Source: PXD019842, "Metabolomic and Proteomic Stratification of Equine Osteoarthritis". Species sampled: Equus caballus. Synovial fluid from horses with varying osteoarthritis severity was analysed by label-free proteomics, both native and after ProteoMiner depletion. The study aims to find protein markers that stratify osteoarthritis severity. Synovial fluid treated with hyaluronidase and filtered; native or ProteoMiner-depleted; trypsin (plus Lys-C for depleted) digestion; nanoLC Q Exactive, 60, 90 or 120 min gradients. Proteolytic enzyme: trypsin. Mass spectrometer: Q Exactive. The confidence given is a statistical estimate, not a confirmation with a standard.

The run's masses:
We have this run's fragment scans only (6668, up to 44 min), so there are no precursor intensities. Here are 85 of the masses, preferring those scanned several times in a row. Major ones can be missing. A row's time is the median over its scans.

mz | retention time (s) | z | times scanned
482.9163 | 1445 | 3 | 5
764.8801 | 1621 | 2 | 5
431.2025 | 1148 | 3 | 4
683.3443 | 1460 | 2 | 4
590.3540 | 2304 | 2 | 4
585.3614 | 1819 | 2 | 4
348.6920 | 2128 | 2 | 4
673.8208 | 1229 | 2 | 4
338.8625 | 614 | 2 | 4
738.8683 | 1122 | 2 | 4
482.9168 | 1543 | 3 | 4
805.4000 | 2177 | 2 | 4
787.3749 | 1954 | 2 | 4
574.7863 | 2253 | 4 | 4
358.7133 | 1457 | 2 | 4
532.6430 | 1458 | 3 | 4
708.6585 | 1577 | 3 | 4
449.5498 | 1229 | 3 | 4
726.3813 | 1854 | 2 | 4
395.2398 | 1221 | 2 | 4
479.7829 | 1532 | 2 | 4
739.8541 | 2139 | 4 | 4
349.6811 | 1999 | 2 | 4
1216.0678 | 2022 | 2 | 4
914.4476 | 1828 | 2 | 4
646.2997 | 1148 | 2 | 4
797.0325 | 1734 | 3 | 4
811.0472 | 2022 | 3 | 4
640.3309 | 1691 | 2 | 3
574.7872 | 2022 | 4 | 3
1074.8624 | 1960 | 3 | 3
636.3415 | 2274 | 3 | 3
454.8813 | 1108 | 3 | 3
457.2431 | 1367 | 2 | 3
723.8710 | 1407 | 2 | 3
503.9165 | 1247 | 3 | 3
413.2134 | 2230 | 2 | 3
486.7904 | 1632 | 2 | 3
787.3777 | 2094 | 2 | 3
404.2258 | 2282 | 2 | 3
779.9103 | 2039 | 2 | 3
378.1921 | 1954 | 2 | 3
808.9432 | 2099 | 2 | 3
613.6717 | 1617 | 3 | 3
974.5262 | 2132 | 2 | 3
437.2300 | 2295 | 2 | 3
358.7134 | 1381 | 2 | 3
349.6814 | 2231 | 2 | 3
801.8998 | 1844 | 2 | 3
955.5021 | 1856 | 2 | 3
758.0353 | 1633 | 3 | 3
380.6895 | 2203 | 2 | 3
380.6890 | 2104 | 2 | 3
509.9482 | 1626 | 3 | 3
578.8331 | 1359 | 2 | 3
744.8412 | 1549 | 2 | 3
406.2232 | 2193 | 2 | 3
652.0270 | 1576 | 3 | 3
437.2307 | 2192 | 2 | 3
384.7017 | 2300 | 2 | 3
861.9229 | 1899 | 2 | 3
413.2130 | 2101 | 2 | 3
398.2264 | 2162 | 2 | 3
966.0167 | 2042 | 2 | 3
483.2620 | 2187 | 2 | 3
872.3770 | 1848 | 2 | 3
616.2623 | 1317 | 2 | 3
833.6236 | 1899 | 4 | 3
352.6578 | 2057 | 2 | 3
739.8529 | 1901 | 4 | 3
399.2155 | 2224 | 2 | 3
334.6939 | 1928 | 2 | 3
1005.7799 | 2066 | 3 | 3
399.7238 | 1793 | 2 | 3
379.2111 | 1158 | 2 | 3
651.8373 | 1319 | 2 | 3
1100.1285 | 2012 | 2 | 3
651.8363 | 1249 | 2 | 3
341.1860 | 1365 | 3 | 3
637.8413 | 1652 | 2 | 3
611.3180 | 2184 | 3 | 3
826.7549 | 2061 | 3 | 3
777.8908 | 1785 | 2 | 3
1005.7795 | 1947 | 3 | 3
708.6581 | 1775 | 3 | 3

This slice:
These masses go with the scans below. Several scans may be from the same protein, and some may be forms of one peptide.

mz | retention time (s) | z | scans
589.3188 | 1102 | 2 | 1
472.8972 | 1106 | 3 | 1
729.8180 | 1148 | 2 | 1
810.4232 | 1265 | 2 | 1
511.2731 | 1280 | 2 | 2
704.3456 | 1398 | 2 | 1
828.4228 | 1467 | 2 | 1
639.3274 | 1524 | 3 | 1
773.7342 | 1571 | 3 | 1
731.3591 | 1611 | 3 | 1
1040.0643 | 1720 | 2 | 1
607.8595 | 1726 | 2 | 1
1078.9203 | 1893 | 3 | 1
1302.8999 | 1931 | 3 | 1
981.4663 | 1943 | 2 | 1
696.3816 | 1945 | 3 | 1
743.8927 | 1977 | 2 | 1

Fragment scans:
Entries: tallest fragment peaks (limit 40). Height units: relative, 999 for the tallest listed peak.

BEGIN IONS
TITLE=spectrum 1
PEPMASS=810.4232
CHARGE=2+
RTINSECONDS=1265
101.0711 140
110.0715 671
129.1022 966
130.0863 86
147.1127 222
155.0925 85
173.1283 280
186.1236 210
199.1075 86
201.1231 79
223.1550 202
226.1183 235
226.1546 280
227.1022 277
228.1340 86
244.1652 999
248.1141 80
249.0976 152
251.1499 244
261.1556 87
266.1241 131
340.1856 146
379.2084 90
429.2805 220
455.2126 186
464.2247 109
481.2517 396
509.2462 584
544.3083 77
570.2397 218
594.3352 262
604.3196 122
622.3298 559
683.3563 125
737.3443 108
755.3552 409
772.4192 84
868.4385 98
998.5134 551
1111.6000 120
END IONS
Call: GSVQHLPELDDGKPK
Posterior probability: 0.99
Also possible: -
From: Fetuin B (FETUB, F6RRV1)
Fragment matches: 101.0711 imm(Q); 110.0715 imm(H); 129.1022 y1-H2O; 130.0863 y1-NH3; 147.1127 y1; 186.1236 internal GK; 199.1075 internal PE-CO; 223.1550 internal HL-CO; 226.1183 b3-H2O; 226.1546 y2-H2O; 227.1022 internal PE; 228.1340 internal VQ; 244.1652 y2; 251.1499 internal HL; 266.1241 internal QH; 340.1856 internal LPE; 379.2084 internal QHL; 429.2805 y4; 455.2126 internal PELD; 481.2517 a5; 509.2462 b5; 544.3083 y5; 570.2397 internal PELDD; 594.3352 a6; 604.3196 b6-H2O; 622.3298 b6; 772.4192 y7; 998.5134 y9; 1111.6000 y10

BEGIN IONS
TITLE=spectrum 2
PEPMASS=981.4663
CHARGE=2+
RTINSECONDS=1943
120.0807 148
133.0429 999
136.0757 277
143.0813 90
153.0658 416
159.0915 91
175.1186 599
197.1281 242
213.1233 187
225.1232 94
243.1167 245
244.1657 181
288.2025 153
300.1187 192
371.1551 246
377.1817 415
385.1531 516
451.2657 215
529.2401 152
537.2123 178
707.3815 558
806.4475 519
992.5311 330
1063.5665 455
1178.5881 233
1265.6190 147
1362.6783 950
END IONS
Call: [-17.0265]-QIC[+57.0215]TNPSDAWVQQYIR
Posterior probability: 0.99
Also possible: -
From: C-C motif chemokine (F6RLX6)
Fragment matches: 133.0429 imm(C(cam)); 136.0757 imm(Y); 159.0915 imm(W); 175.1186 y1; 197.1281 a2; 225.1232 b2; 288.2025 y2; 300.1187 internal PSD; 371.1551 internal PSDA; 385.1531 b3; 451.2657 y3; 707.3815 y5; 806.4475 y6; 992.5311 y7; 1063.5665 y8; 1178.5881 y9; 1265.6190 y10; 1362.6783 y11

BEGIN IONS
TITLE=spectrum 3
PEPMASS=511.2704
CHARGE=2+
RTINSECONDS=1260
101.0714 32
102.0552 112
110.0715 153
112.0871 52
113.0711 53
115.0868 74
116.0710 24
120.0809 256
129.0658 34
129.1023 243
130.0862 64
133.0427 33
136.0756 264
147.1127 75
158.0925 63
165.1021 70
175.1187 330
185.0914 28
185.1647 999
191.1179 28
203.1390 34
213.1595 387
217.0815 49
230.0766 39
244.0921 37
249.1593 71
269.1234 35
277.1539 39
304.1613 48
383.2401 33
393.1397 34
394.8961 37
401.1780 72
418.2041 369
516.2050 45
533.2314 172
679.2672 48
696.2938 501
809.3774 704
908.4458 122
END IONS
Call: VLIYDNER
Posterior probability: 0.98
Also possible: -
From: Citron rho-interacting serine/threonine kinase (CIT, A0A3Q2HN58)
Fragment matches: 102.0552 imm(E); 112.0871 imm(R-NH3); 136.0756 imm(Y); 158.0925 y1-NH3; 175.1187 y1; 185.1647 a2; 213.1595 b2; 230.0766 internal DN; 244.0921 internal NE; 249.1593 internal IY-CO; 277.1539 internal IY; 304.1613 y2; 393.1397 internal YDN; 401.1780 y3-NH3; 418.2041 y3; 516.2050 y4-NH3; 533.2314 y4; 679.2672 y5-NH3; 696.2938 y5; 809.3774 y6

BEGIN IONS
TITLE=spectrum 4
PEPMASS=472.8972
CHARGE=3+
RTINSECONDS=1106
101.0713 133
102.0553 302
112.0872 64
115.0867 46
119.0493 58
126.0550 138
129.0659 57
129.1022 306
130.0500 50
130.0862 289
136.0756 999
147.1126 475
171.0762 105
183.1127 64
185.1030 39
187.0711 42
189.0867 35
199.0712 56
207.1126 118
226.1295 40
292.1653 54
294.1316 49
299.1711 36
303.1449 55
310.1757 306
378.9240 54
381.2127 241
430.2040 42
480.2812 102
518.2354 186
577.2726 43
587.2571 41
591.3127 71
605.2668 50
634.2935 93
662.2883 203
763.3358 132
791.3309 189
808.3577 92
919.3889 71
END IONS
Call: ESYRSGEQVAYK
Posterior probability: 0.90
Also possible: -
From: Complement factor H (CFH, F7E3H8)
Fragment matches: 101.0713 imm(Q); 102.0553 a1; 112.0872 imm(R-NH3); 129.1022 y1-H2O; 130.0862 y1-NH3; 136.0756 imm(Y); 147.1126 y1; 187.0711 internal GE; 189.0867 a2; 199.0712 b2-H2O; 292.1653 y2-H2O; 299.1711 internal QVA; 310.1757 y2; 381.2127 y3; 430.2040 internal RSGE; 480.2812 y4; 518.2354 b4-H2O; 591.3127 y5-NH3; 605.2668 b5-H2O; 662.2883 b6-H2O; 791.3309 b7-H2O; 919.3889 b8-H2O

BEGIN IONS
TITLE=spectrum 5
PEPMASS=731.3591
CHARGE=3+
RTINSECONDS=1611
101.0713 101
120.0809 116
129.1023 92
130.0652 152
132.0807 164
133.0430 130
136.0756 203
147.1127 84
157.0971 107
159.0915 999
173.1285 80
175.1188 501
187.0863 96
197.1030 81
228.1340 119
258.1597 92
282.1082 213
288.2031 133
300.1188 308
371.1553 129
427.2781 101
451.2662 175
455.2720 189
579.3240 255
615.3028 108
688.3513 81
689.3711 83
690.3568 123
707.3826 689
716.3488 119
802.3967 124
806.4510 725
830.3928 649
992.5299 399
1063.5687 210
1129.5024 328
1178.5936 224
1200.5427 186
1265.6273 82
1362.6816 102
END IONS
Against scan 2, the neutral mass is about 230.14 Da heavier. Shared peaks include scan 2's y3, y5, y6, y7, y8, y9, y10 and y11. Moved by the same mass: that scan's b2 to 455.2720 (b4 here), b3 to 615.3028 (b5 here).
Call: GRQIC[+57.0215]TNPSDAWVQQYIR
Posterior probability: 0.99
Also possible: -
From: C-C motif chemokine (F6RLX6)
Fragment matches: 101.0713 imm(Q); 133.0430 imm(C(cam)); 136.0756 imm(Y); 159.0915 imm(W); 175.1188 y1; 197.1030 b2-NH3; 228.1340 internal VQ; 282.1082 internal PSD-H2O; 288.2031 y2; 300.1188 internal PSD; 371.1553 internal PSDA; 427.2781 a4; 451.2662 y3; 455.2720 b4; 579.3240 y4; 615.3028 b5; 688.3513 a6; 690.3568 y5-NH3; 707.3826 y5; 716.3488 b6; 802.3967 a7; 806.4510 y6; 830.3928 b7; 992.5299 y7; 1063.5687 y8; 1129.5024 b10; 1178.5936 y9; 1200.5427 b11; 1265.6273 y10; 1362.6816 y11

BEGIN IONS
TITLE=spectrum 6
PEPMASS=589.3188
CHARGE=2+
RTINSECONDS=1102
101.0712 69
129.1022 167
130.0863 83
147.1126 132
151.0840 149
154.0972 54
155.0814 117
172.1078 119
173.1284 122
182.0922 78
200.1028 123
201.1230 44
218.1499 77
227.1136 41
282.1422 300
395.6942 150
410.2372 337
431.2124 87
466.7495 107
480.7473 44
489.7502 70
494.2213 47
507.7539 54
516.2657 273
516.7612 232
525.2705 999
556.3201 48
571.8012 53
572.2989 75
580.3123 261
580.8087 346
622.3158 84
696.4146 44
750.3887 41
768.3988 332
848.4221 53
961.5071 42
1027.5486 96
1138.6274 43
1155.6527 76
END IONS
Call: QAISRPDAVAK with a sodium ion in place of a proton (+21.982 Da); the site is not settled
Posterior probability: 0.90
Also possible: -
From: Ig mu chain C region (IGHM, A0A9L0S925)
Fragment matches: 101.0712 a1; 129.1022 y1-H2O; 130.0863 y1-NH3; 147.1126 y1; 172.1078 a2; 182.0922 b2-H2O; 200.1028 b2; 201.1230 y2-NH3; 218.1499 y2; 395.6942 b7++; 431.2124 b8++; 480.7473 b9++; 507.7539 b10-NH3++; 516.2657 b10++; 556.3201 b5; 580.3123 precursor-H2O++; 580.8087 precursor-NH3++; 622.3158 y6; 848.4221 y8-NH3; 961.5071 y9-NH3

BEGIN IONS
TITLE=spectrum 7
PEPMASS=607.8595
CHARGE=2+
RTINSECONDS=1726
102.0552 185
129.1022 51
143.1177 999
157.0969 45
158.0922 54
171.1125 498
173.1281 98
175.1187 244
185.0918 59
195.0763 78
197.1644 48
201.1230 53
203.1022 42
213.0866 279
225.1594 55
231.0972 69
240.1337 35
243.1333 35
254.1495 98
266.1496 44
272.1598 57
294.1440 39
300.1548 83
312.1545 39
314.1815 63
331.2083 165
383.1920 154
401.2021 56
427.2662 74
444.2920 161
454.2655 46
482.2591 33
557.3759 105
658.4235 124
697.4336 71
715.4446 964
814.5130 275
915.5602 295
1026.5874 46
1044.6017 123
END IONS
Call: VAESLQLVTVR
Posterior probability: 0.90
Also possible: -
From: UDP-N-acetylglucosamine--dolichyl-phosphate N-acetylglucosaminephosphotransferase (DPAGT1, A0A9L0TJV9)
Fragment matches: 102.0552 imm(E); 143.1177 a2; 158.0922 y1-NH3; 171.1125 b2; 173.1281 internal SL-CO; 175.1187 y1; 201.1230 internal SL; 272.1598 a3; 300.1548 b3; 401.2021 internal AESL; 482.2591 b5-H2O; 697.4336 y6-H2O; 715.4446 y6; 915.5602 y8; 1026.5874 y9-H2O; 1044.6017 y9

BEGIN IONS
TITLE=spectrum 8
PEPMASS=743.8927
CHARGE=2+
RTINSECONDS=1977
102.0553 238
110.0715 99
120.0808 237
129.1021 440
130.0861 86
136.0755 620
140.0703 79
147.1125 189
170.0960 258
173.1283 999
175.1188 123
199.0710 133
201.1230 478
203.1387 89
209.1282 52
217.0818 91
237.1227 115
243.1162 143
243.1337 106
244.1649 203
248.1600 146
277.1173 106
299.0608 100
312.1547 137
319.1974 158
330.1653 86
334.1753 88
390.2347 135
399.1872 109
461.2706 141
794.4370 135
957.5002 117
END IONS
Call: SLESLYSFVAAATK
Posterior probability: 0.99
Also possible: -
From: Plectin (PLEC, A0A9L0RSR0)
Fragment matches: 102.0553 imm(E); 120.0808 imm(F); 129.1021 y1-H2O; 130.0861 y1-NH3; 136.0755 imm(Y); 147.1125 y1; 173.1283 a2; 199.0710 internal ES-H2O; 201.1230 b2; 217.0818 internal ES; 243.1337 internal LE; 248.1600 y2; 312.1547 b3-H2O; 319.1974 y3; 330.1653 b3; 334.1753 internal SFV; 390.2347 y4; 399.1872 b4-H2O; 461.2706 y5; 794.4370 y8; 957.5002 y9

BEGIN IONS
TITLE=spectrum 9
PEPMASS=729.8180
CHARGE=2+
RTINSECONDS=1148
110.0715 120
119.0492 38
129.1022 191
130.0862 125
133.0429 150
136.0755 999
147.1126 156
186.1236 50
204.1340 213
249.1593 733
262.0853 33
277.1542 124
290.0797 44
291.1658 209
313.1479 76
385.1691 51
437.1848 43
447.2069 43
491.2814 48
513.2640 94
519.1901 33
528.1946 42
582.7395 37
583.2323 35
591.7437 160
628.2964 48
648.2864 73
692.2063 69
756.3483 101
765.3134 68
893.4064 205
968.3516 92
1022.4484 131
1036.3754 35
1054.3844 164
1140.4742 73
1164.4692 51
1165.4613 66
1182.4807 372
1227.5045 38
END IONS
Call: not identified

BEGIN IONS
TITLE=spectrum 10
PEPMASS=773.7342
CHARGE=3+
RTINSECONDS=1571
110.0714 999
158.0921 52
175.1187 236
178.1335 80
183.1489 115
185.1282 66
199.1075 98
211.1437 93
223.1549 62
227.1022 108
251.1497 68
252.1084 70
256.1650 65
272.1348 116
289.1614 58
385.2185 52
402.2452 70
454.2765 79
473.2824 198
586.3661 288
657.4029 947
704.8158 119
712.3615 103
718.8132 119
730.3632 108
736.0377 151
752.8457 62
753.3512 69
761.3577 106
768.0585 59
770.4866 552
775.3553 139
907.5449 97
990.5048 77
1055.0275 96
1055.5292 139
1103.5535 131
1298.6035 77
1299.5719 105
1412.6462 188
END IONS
Call: LPESERLPC[+57.0215]SENHLALALNR
Posterior probability: 0.99
Also possible: -
From: Albumin (ALB, P35747)
Fragment matches: 110.0714 imm(H); 158.0921 y1-NH3; 175.1187 y1; 183.1489 a2; 185.1282 internal LA; 199.1075 internal PE-CO; 211.1437 b2; 223.1549 internal HL-CO; 227.1022 internal PE; 251.1497 internal HL; 252.1084 internal NH; 256.1650 internal ALA; 272.1348 y2-NH3; 289.1614 y2; 385.2185 y3-NH3; 402.2452 y3; 454.2765 y8++; 473.2824 y4; 586.3661 y5; 657.4029 y6; 712.3615 b6; 736.0377 y19+++; 768.0585 precursor-NH3+++; 770.4866 y7; 775.3553 b13++; 907.5449 y8; 990.5048 y17++; 1055.0275 y18++; 1055.5292 y18++ iso1; 1103.5535 y19++; 1298.6035 b11; 1412.6462 b12

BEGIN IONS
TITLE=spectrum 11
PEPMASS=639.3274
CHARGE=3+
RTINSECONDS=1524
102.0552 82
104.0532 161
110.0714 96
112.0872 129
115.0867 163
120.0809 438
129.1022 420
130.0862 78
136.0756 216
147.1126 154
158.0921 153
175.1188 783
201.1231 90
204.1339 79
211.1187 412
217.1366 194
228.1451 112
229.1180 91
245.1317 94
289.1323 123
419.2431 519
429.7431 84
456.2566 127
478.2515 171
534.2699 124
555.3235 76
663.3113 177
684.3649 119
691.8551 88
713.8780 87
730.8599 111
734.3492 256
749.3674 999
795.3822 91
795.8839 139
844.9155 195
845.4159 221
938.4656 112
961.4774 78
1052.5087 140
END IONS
Call: ARVEVERDNLAEDIMR
Posterior probability: 0.99
Also possible: -
From: Vimentin (VIM, F7B5C4)
Fragment matches: 102.0552 imm(E); 104.0532 imm(M); 112.0872 imm(R-NH3); 158.0921 y1-NH3; 175.1188 y1; 201.1231 internal VE-CO; 211.1187 b2-NH3; 217.1366 internal IM-CO; 228.1451 b2; 229.1180 internal VE; 245.1317 internal IM; 289.1323 y2-NH3; 419.2431 y3; 456.2566 b4; 478.2515 b8++; 534.2699 y4; 555.3235 b5; 663.3113 y5; 684.3649 b6; 691.8551 b12++; 730.8599 y12++; 734.3492 y6; 749.3674 b13++; 795.3822 y13++; 795.8839 y13++ iso1; 844.9155 y14++; 845.4159 y14++ iso1; 938.4656 b8-NH3; 961.4774 y8; 1052.5087 b9-NH3

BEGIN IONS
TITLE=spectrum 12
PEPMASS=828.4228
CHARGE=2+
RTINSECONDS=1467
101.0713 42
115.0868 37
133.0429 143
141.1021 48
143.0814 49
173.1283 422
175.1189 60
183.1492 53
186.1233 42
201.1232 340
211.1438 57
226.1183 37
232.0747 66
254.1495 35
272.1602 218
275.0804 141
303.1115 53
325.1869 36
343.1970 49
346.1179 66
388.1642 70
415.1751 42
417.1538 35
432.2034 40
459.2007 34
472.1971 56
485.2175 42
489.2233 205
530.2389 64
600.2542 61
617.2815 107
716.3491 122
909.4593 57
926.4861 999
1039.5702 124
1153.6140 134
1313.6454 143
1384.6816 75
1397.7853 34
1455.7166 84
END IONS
Call: TVAAC[+57.0215]NLPIVQGPC[+57.0215]R
Posterior probability: 0.99
Also possible: -
From: Protein AMBP (AMBP, A0A5F5PEG5)
Fragment matches: 101.0713 imm(Q); 115.0868 internal AA-CO; 133.0429 imm(C(cam)); 143.0814 internal AA; 173.1283 a2; 175.1189 y1; 183.1492 internal LP-CO; 201.1232 b2; 211.1438 internal LP; 232.0747 internal AC[+57.0215]; 254.1495 b3-H2O; 272.1602 b3; 275.0804 internal C[+57.0215]N; 303.1115 internal AAC[+57.0215]; 325.1869 b4-H2O; 343.1970 b4; 346.1179 internal AC[+57.0215]N; 388.1642 internal C[+57.0215]NL; 415.1751 y3-NH3; 417.1538 internal AAC[+57.0215]N; 432.2034 y3; 459.2007 internal AC[+57.0215]NL; 472.1971 y4-NH3; 485.2175 b5-H2O; 489.2233 y4; 716.3491 y6; 909.4593 y8-NH3; 926.4861 y8; 1153.6140 y10; 1313.6454 y11; 1384.6816 y12; 1455.7166 y13

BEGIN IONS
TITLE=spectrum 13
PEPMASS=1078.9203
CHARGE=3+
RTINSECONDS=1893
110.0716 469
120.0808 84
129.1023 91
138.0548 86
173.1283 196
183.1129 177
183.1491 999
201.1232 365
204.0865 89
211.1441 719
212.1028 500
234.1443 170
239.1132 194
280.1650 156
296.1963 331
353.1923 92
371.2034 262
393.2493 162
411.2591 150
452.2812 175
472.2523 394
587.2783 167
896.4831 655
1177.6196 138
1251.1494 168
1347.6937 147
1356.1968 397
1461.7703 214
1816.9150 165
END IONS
Call: ISLPLPNFSSLNLRETNLESLPLVDTHSK
Posterior probability: 0.90
Also possible: -
From: Vimentin (VIM, F7B5C4)
Fragment matches: 110.0716 imm(H); 120.0808 imm(F); 129.1023 y1-H2O; 173.1283 a2; 183.1129 b2-H2O; 183.1491 internal LP-CO; 201.1232 b2; 211.1441 internal LP; 212.1028 internal PN; 234.1443 y2; 239.1132 internal TH; 296.1963 b3-H2O; 353.1923 y3-H2O; 371.2034 y3; 393.2493 b4-H2O; 411.2591 b4; 472.2523 y4; 587.2783 y5; 896.4831 y8; 1347.6937 y24-NH3++; 1356.1968 y24++

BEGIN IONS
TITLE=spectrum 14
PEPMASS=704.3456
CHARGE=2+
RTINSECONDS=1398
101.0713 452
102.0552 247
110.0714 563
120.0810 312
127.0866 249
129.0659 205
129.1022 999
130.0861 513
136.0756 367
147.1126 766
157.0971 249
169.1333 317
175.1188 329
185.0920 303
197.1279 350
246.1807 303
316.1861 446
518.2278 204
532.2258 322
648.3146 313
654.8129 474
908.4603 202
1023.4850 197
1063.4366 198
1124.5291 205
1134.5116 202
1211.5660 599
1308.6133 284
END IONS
Call: VPSTDFLHNEVK, carrying a sodium ion in place of a proton (+21.982 Da) at an undetermined site
Posterior probability: 0.90
Also possible: -
From: SMB domain-containing protein (F6VTD3)
Fragment matches: 110.0714 imm(H); 120.0810 imm(F); 129.1022 y1-H2O; 130.0861 y1-NH3; 147.1126 y1; 157.0971 internal PS-CO; 169.1333 a2; 185.0920 internal PS; 197.1279 b2; 246.1807 y2; 654.8129 y11++; 908.4603 y7; 1023.4850 y8; 1124.5291 y9; 1211.5660 y10; 1308.6133 y11

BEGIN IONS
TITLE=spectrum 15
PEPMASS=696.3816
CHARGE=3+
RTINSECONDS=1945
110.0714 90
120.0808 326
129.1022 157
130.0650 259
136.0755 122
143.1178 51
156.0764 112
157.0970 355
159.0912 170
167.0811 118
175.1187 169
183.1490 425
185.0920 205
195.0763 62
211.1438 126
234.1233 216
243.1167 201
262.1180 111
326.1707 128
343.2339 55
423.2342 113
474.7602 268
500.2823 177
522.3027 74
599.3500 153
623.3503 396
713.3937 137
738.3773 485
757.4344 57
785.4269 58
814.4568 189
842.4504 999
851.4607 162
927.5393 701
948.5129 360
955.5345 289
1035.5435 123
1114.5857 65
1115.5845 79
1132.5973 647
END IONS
Call: RITEVWGIPSPIDTVFTR
Posterior probability: 0.99
Also possible: -
From: SMB domain-containing protein (F6VTD3)
Fragment matches: 120.0808 imm(F); 157.0970 internal PS-CO; 159.0912 imm(W); 167.0811 internal PS-H2O; 175.1187 y1; 183.1490 internal IP-CO; 185.0920 internal PS; 211.1438 internal IP; 326.1707 internal PID; 423.2342 y3; 474.7602 y8++; 500.2823 b4; 522.3027 y4; 599.3500 b5; 623.3503 y5; 738.3773 y6; 757.4344 a6; 785.4269 b6; 814.4568 a7; 842.4504 b7; 851.4607 y7; 927.5393 a8; 948.5129 y8; 955.5345 b8; 1035.5435 y9; 1114.5857 y10-H2O; 1115.5845 y10-H2O iso1; 1132.5973 y10

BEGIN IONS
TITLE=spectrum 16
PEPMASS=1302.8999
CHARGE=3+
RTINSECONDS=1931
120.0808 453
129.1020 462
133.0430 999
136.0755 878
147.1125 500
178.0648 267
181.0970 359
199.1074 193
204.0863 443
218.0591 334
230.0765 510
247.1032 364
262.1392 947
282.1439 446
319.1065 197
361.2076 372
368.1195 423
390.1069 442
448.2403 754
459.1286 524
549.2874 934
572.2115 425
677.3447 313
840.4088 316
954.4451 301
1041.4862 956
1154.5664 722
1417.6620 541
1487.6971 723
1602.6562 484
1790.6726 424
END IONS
Call: DNC[+57.0215]C[+57.0215]ILDERFGSYC[+57.0215]PTTC[+57.0215]GIADFLSNYQTSVDK
Posterior probability: 0.90
Also possible: -
From: Fibrinogen gamma chain (FGG, F6W2Y1)
Fragment matches: 120.0808 imm(F); 129.1020 y1-H2O; 133.0430 imm(C(cam)); 136.0755 imm(Y); 147.1125 y1; 181.0970 internal PT-H2O; 199.1074 internal PT; 218.0591 internal C[+57.0215]G; 230.0765 b2; 262.1392 y2; 319.1065 internal TC[+57.0215]G; 361.2076 y3; 390.1069 b3; 448.2403 y4; 549.2874 y5; 677.3447 y6; 840.4088 y7; 954.4451 y8; 1041.4862 y9; 1154.5664 y10; 1487.6971 y13

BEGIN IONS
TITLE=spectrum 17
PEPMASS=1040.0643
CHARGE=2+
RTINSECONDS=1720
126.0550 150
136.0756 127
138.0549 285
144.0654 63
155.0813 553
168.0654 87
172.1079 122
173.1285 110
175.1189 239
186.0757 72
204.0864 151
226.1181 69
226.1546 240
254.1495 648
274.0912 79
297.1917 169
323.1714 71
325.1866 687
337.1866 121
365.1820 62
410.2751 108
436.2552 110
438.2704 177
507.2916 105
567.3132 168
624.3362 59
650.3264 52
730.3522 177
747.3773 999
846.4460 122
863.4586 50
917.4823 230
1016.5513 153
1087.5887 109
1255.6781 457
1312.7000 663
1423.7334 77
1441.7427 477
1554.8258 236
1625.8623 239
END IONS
Call: SLPGVAIEGPAAVAVPGPAYSR
Posterior probability: 0.99
Also possible: -
From: Heat shock protein beta-1 (HSPB1, A0A3Q2GTN6)
Fragment matches: 136.0756 imm(Y); 155.0813 internal PG; 173.1285 a2; 175.1189 y1; 226.1181 internal GPA; 254.1495 internal PGV; 323.1714 internal PGPA; 325.1866 internal PGVA; 337.1866 b4-H2O; 436.2552 b5-H2O; 438.2704 internal PGVAI; 507.2916 b6-H2O; 567.3132 internal PGVAIE; 650.3264 y6; 730.3522 y7-NH3; 747.3773 y7; 846.4460 y8; 917.4823 y9; 1016.5513 y10; 1087.5887 y11; 1255.6781 y13; 1312.7000 y14; 1423.7334 y15-H2O; 1441.7427 y15; 1554.8258 y16; 1625.8623 y17

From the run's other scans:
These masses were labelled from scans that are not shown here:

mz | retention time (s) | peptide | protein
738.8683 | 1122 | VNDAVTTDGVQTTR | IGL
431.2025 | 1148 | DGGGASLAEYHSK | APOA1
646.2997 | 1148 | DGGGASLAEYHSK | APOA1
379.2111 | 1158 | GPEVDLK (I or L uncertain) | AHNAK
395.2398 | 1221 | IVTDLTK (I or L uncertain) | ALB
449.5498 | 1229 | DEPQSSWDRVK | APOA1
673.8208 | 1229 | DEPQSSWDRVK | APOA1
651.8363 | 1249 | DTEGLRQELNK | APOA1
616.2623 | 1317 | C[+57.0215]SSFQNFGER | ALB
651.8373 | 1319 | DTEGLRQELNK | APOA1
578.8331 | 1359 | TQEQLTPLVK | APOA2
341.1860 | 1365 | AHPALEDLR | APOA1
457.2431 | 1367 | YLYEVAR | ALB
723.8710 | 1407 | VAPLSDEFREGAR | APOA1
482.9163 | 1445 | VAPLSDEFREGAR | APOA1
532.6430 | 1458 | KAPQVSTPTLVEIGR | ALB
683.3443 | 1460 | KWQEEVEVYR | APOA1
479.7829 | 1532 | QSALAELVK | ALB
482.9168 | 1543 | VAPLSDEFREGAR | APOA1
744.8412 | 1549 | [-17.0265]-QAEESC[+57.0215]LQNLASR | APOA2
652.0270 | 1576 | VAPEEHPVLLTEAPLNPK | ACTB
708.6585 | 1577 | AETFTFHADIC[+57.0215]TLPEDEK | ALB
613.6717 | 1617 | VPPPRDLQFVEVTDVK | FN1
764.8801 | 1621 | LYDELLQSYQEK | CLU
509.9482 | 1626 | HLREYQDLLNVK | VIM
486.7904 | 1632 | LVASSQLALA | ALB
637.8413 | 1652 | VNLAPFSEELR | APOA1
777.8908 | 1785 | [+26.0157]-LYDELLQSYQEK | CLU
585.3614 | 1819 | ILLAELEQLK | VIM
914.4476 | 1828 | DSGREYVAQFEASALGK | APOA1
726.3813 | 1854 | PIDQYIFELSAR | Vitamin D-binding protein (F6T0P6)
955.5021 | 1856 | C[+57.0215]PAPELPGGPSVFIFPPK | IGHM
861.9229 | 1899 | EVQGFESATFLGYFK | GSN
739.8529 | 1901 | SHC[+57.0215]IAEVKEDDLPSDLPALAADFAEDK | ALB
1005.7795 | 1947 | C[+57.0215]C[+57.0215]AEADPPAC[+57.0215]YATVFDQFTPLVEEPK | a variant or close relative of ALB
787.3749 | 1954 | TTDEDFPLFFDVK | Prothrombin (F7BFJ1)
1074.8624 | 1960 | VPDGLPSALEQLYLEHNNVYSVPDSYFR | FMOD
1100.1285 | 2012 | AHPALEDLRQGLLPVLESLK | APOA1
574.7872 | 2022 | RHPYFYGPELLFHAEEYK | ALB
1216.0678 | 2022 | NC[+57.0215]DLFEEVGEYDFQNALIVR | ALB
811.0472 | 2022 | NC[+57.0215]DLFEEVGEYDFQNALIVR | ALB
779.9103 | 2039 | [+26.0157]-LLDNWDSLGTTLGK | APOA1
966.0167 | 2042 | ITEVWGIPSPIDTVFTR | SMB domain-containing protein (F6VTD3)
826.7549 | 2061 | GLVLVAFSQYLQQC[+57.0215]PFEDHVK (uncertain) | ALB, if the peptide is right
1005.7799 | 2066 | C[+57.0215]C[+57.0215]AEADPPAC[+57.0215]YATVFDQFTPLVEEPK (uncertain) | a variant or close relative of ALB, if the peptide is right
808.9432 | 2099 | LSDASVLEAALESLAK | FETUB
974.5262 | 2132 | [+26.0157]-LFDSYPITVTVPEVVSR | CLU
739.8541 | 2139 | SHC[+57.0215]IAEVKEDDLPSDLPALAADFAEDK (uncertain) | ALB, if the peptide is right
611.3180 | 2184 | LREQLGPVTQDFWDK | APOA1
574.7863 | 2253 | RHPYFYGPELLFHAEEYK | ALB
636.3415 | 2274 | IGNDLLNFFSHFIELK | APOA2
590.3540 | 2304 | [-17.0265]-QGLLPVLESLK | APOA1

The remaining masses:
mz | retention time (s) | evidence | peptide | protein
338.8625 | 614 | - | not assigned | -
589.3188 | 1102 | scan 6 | QAISRPDAVAK plus a sodium ion in place of a proton (+21.982 Da), site not determined | IGHM
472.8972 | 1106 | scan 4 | ESYRSGEQVAYK | CFH
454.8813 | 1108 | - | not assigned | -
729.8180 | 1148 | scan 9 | not assigned | -
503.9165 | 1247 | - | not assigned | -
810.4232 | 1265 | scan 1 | GSVQHLPELDDGKPK | FETUB
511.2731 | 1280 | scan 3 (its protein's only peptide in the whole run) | VLIYDNER | CIT (rests on one peptide)
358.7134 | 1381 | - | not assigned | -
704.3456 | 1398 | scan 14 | VPSTDFLHNEVK plus a sodium ion in place of a proton (+21.982 Da), site not determined | SMB domain-containing protein (F6VTD3)
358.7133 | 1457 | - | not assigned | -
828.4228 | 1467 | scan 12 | TVAAC[+57.0215]NLPIVQGPC[+57.0215]R | AMBP
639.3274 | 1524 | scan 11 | ARVEVERDNLAEDIMR | VIM
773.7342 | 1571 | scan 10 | LPESERLPC[+57.0215]SENHLALALNR | ALB
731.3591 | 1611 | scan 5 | GRQIC[+57.0215]TNPSDAWVQQYIR | C-C motif chemokine (F6RLX6)
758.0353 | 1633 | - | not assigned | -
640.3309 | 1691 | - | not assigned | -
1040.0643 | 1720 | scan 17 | SLPGVAIEGPAAVAVPGPAYSR | HSPB1
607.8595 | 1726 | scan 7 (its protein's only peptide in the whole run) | VAESLQLVTVR | DPAGT1 (rests on one peptide)
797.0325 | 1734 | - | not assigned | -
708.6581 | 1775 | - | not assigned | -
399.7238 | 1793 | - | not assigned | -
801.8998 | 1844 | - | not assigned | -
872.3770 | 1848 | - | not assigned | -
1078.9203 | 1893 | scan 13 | ISLPLPNFSSLNLRETNLESLPLVDTHSK | VIM
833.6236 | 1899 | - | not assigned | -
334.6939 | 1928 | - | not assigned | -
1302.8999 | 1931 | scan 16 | DNC[+57.0215]C[+57.0215]ILDERFGSYC[+57.0215]PTTC[+57.0215]GIADFLSNYQTSVDK | FGG
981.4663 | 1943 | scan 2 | [-17.0265]-QIC[+57.0215]TNPSDAWVQQYIR | C-C motif chemokine (F6RLX6)
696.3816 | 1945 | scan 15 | RITEVWGIPSPIDTVFTR | SMB domain-containing protein (F6VTD3)
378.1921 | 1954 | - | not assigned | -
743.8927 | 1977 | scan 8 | SLESLYSFVAAATK | PLEC
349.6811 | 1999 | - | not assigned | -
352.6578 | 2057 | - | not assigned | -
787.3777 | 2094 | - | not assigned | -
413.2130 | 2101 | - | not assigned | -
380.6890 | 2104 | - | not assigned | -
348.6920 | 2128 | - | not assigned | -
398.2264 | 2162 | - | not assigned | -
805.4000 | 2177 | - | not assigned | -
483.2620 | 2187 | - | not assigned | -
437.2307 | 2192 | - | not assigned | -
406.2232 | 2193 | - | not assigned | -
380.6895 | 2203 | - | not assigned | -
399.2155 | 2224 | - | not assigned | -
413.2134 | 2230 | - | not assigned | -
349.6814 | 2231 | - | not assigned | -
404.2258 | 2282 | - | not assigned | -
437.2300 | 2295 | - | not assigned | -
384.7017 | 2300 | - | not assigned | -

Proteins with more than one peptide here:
- Scans 2 and 5: 2 peptides of C-C motif chemokine (F6RLX6). These scans cover residues 139-156 of its 163 residues.
- Scans 11 and 13: 2 peptides of Vimentin (VIM, F7B5C4). These scans cover residues 169-184 and 411-439 of its 471 residues.
- Scans 14 and 15: 2 peptides of SMB domain-containing protein (F6VTD3). These scans cover residues 150-167 and 297-308 of its 374 residues.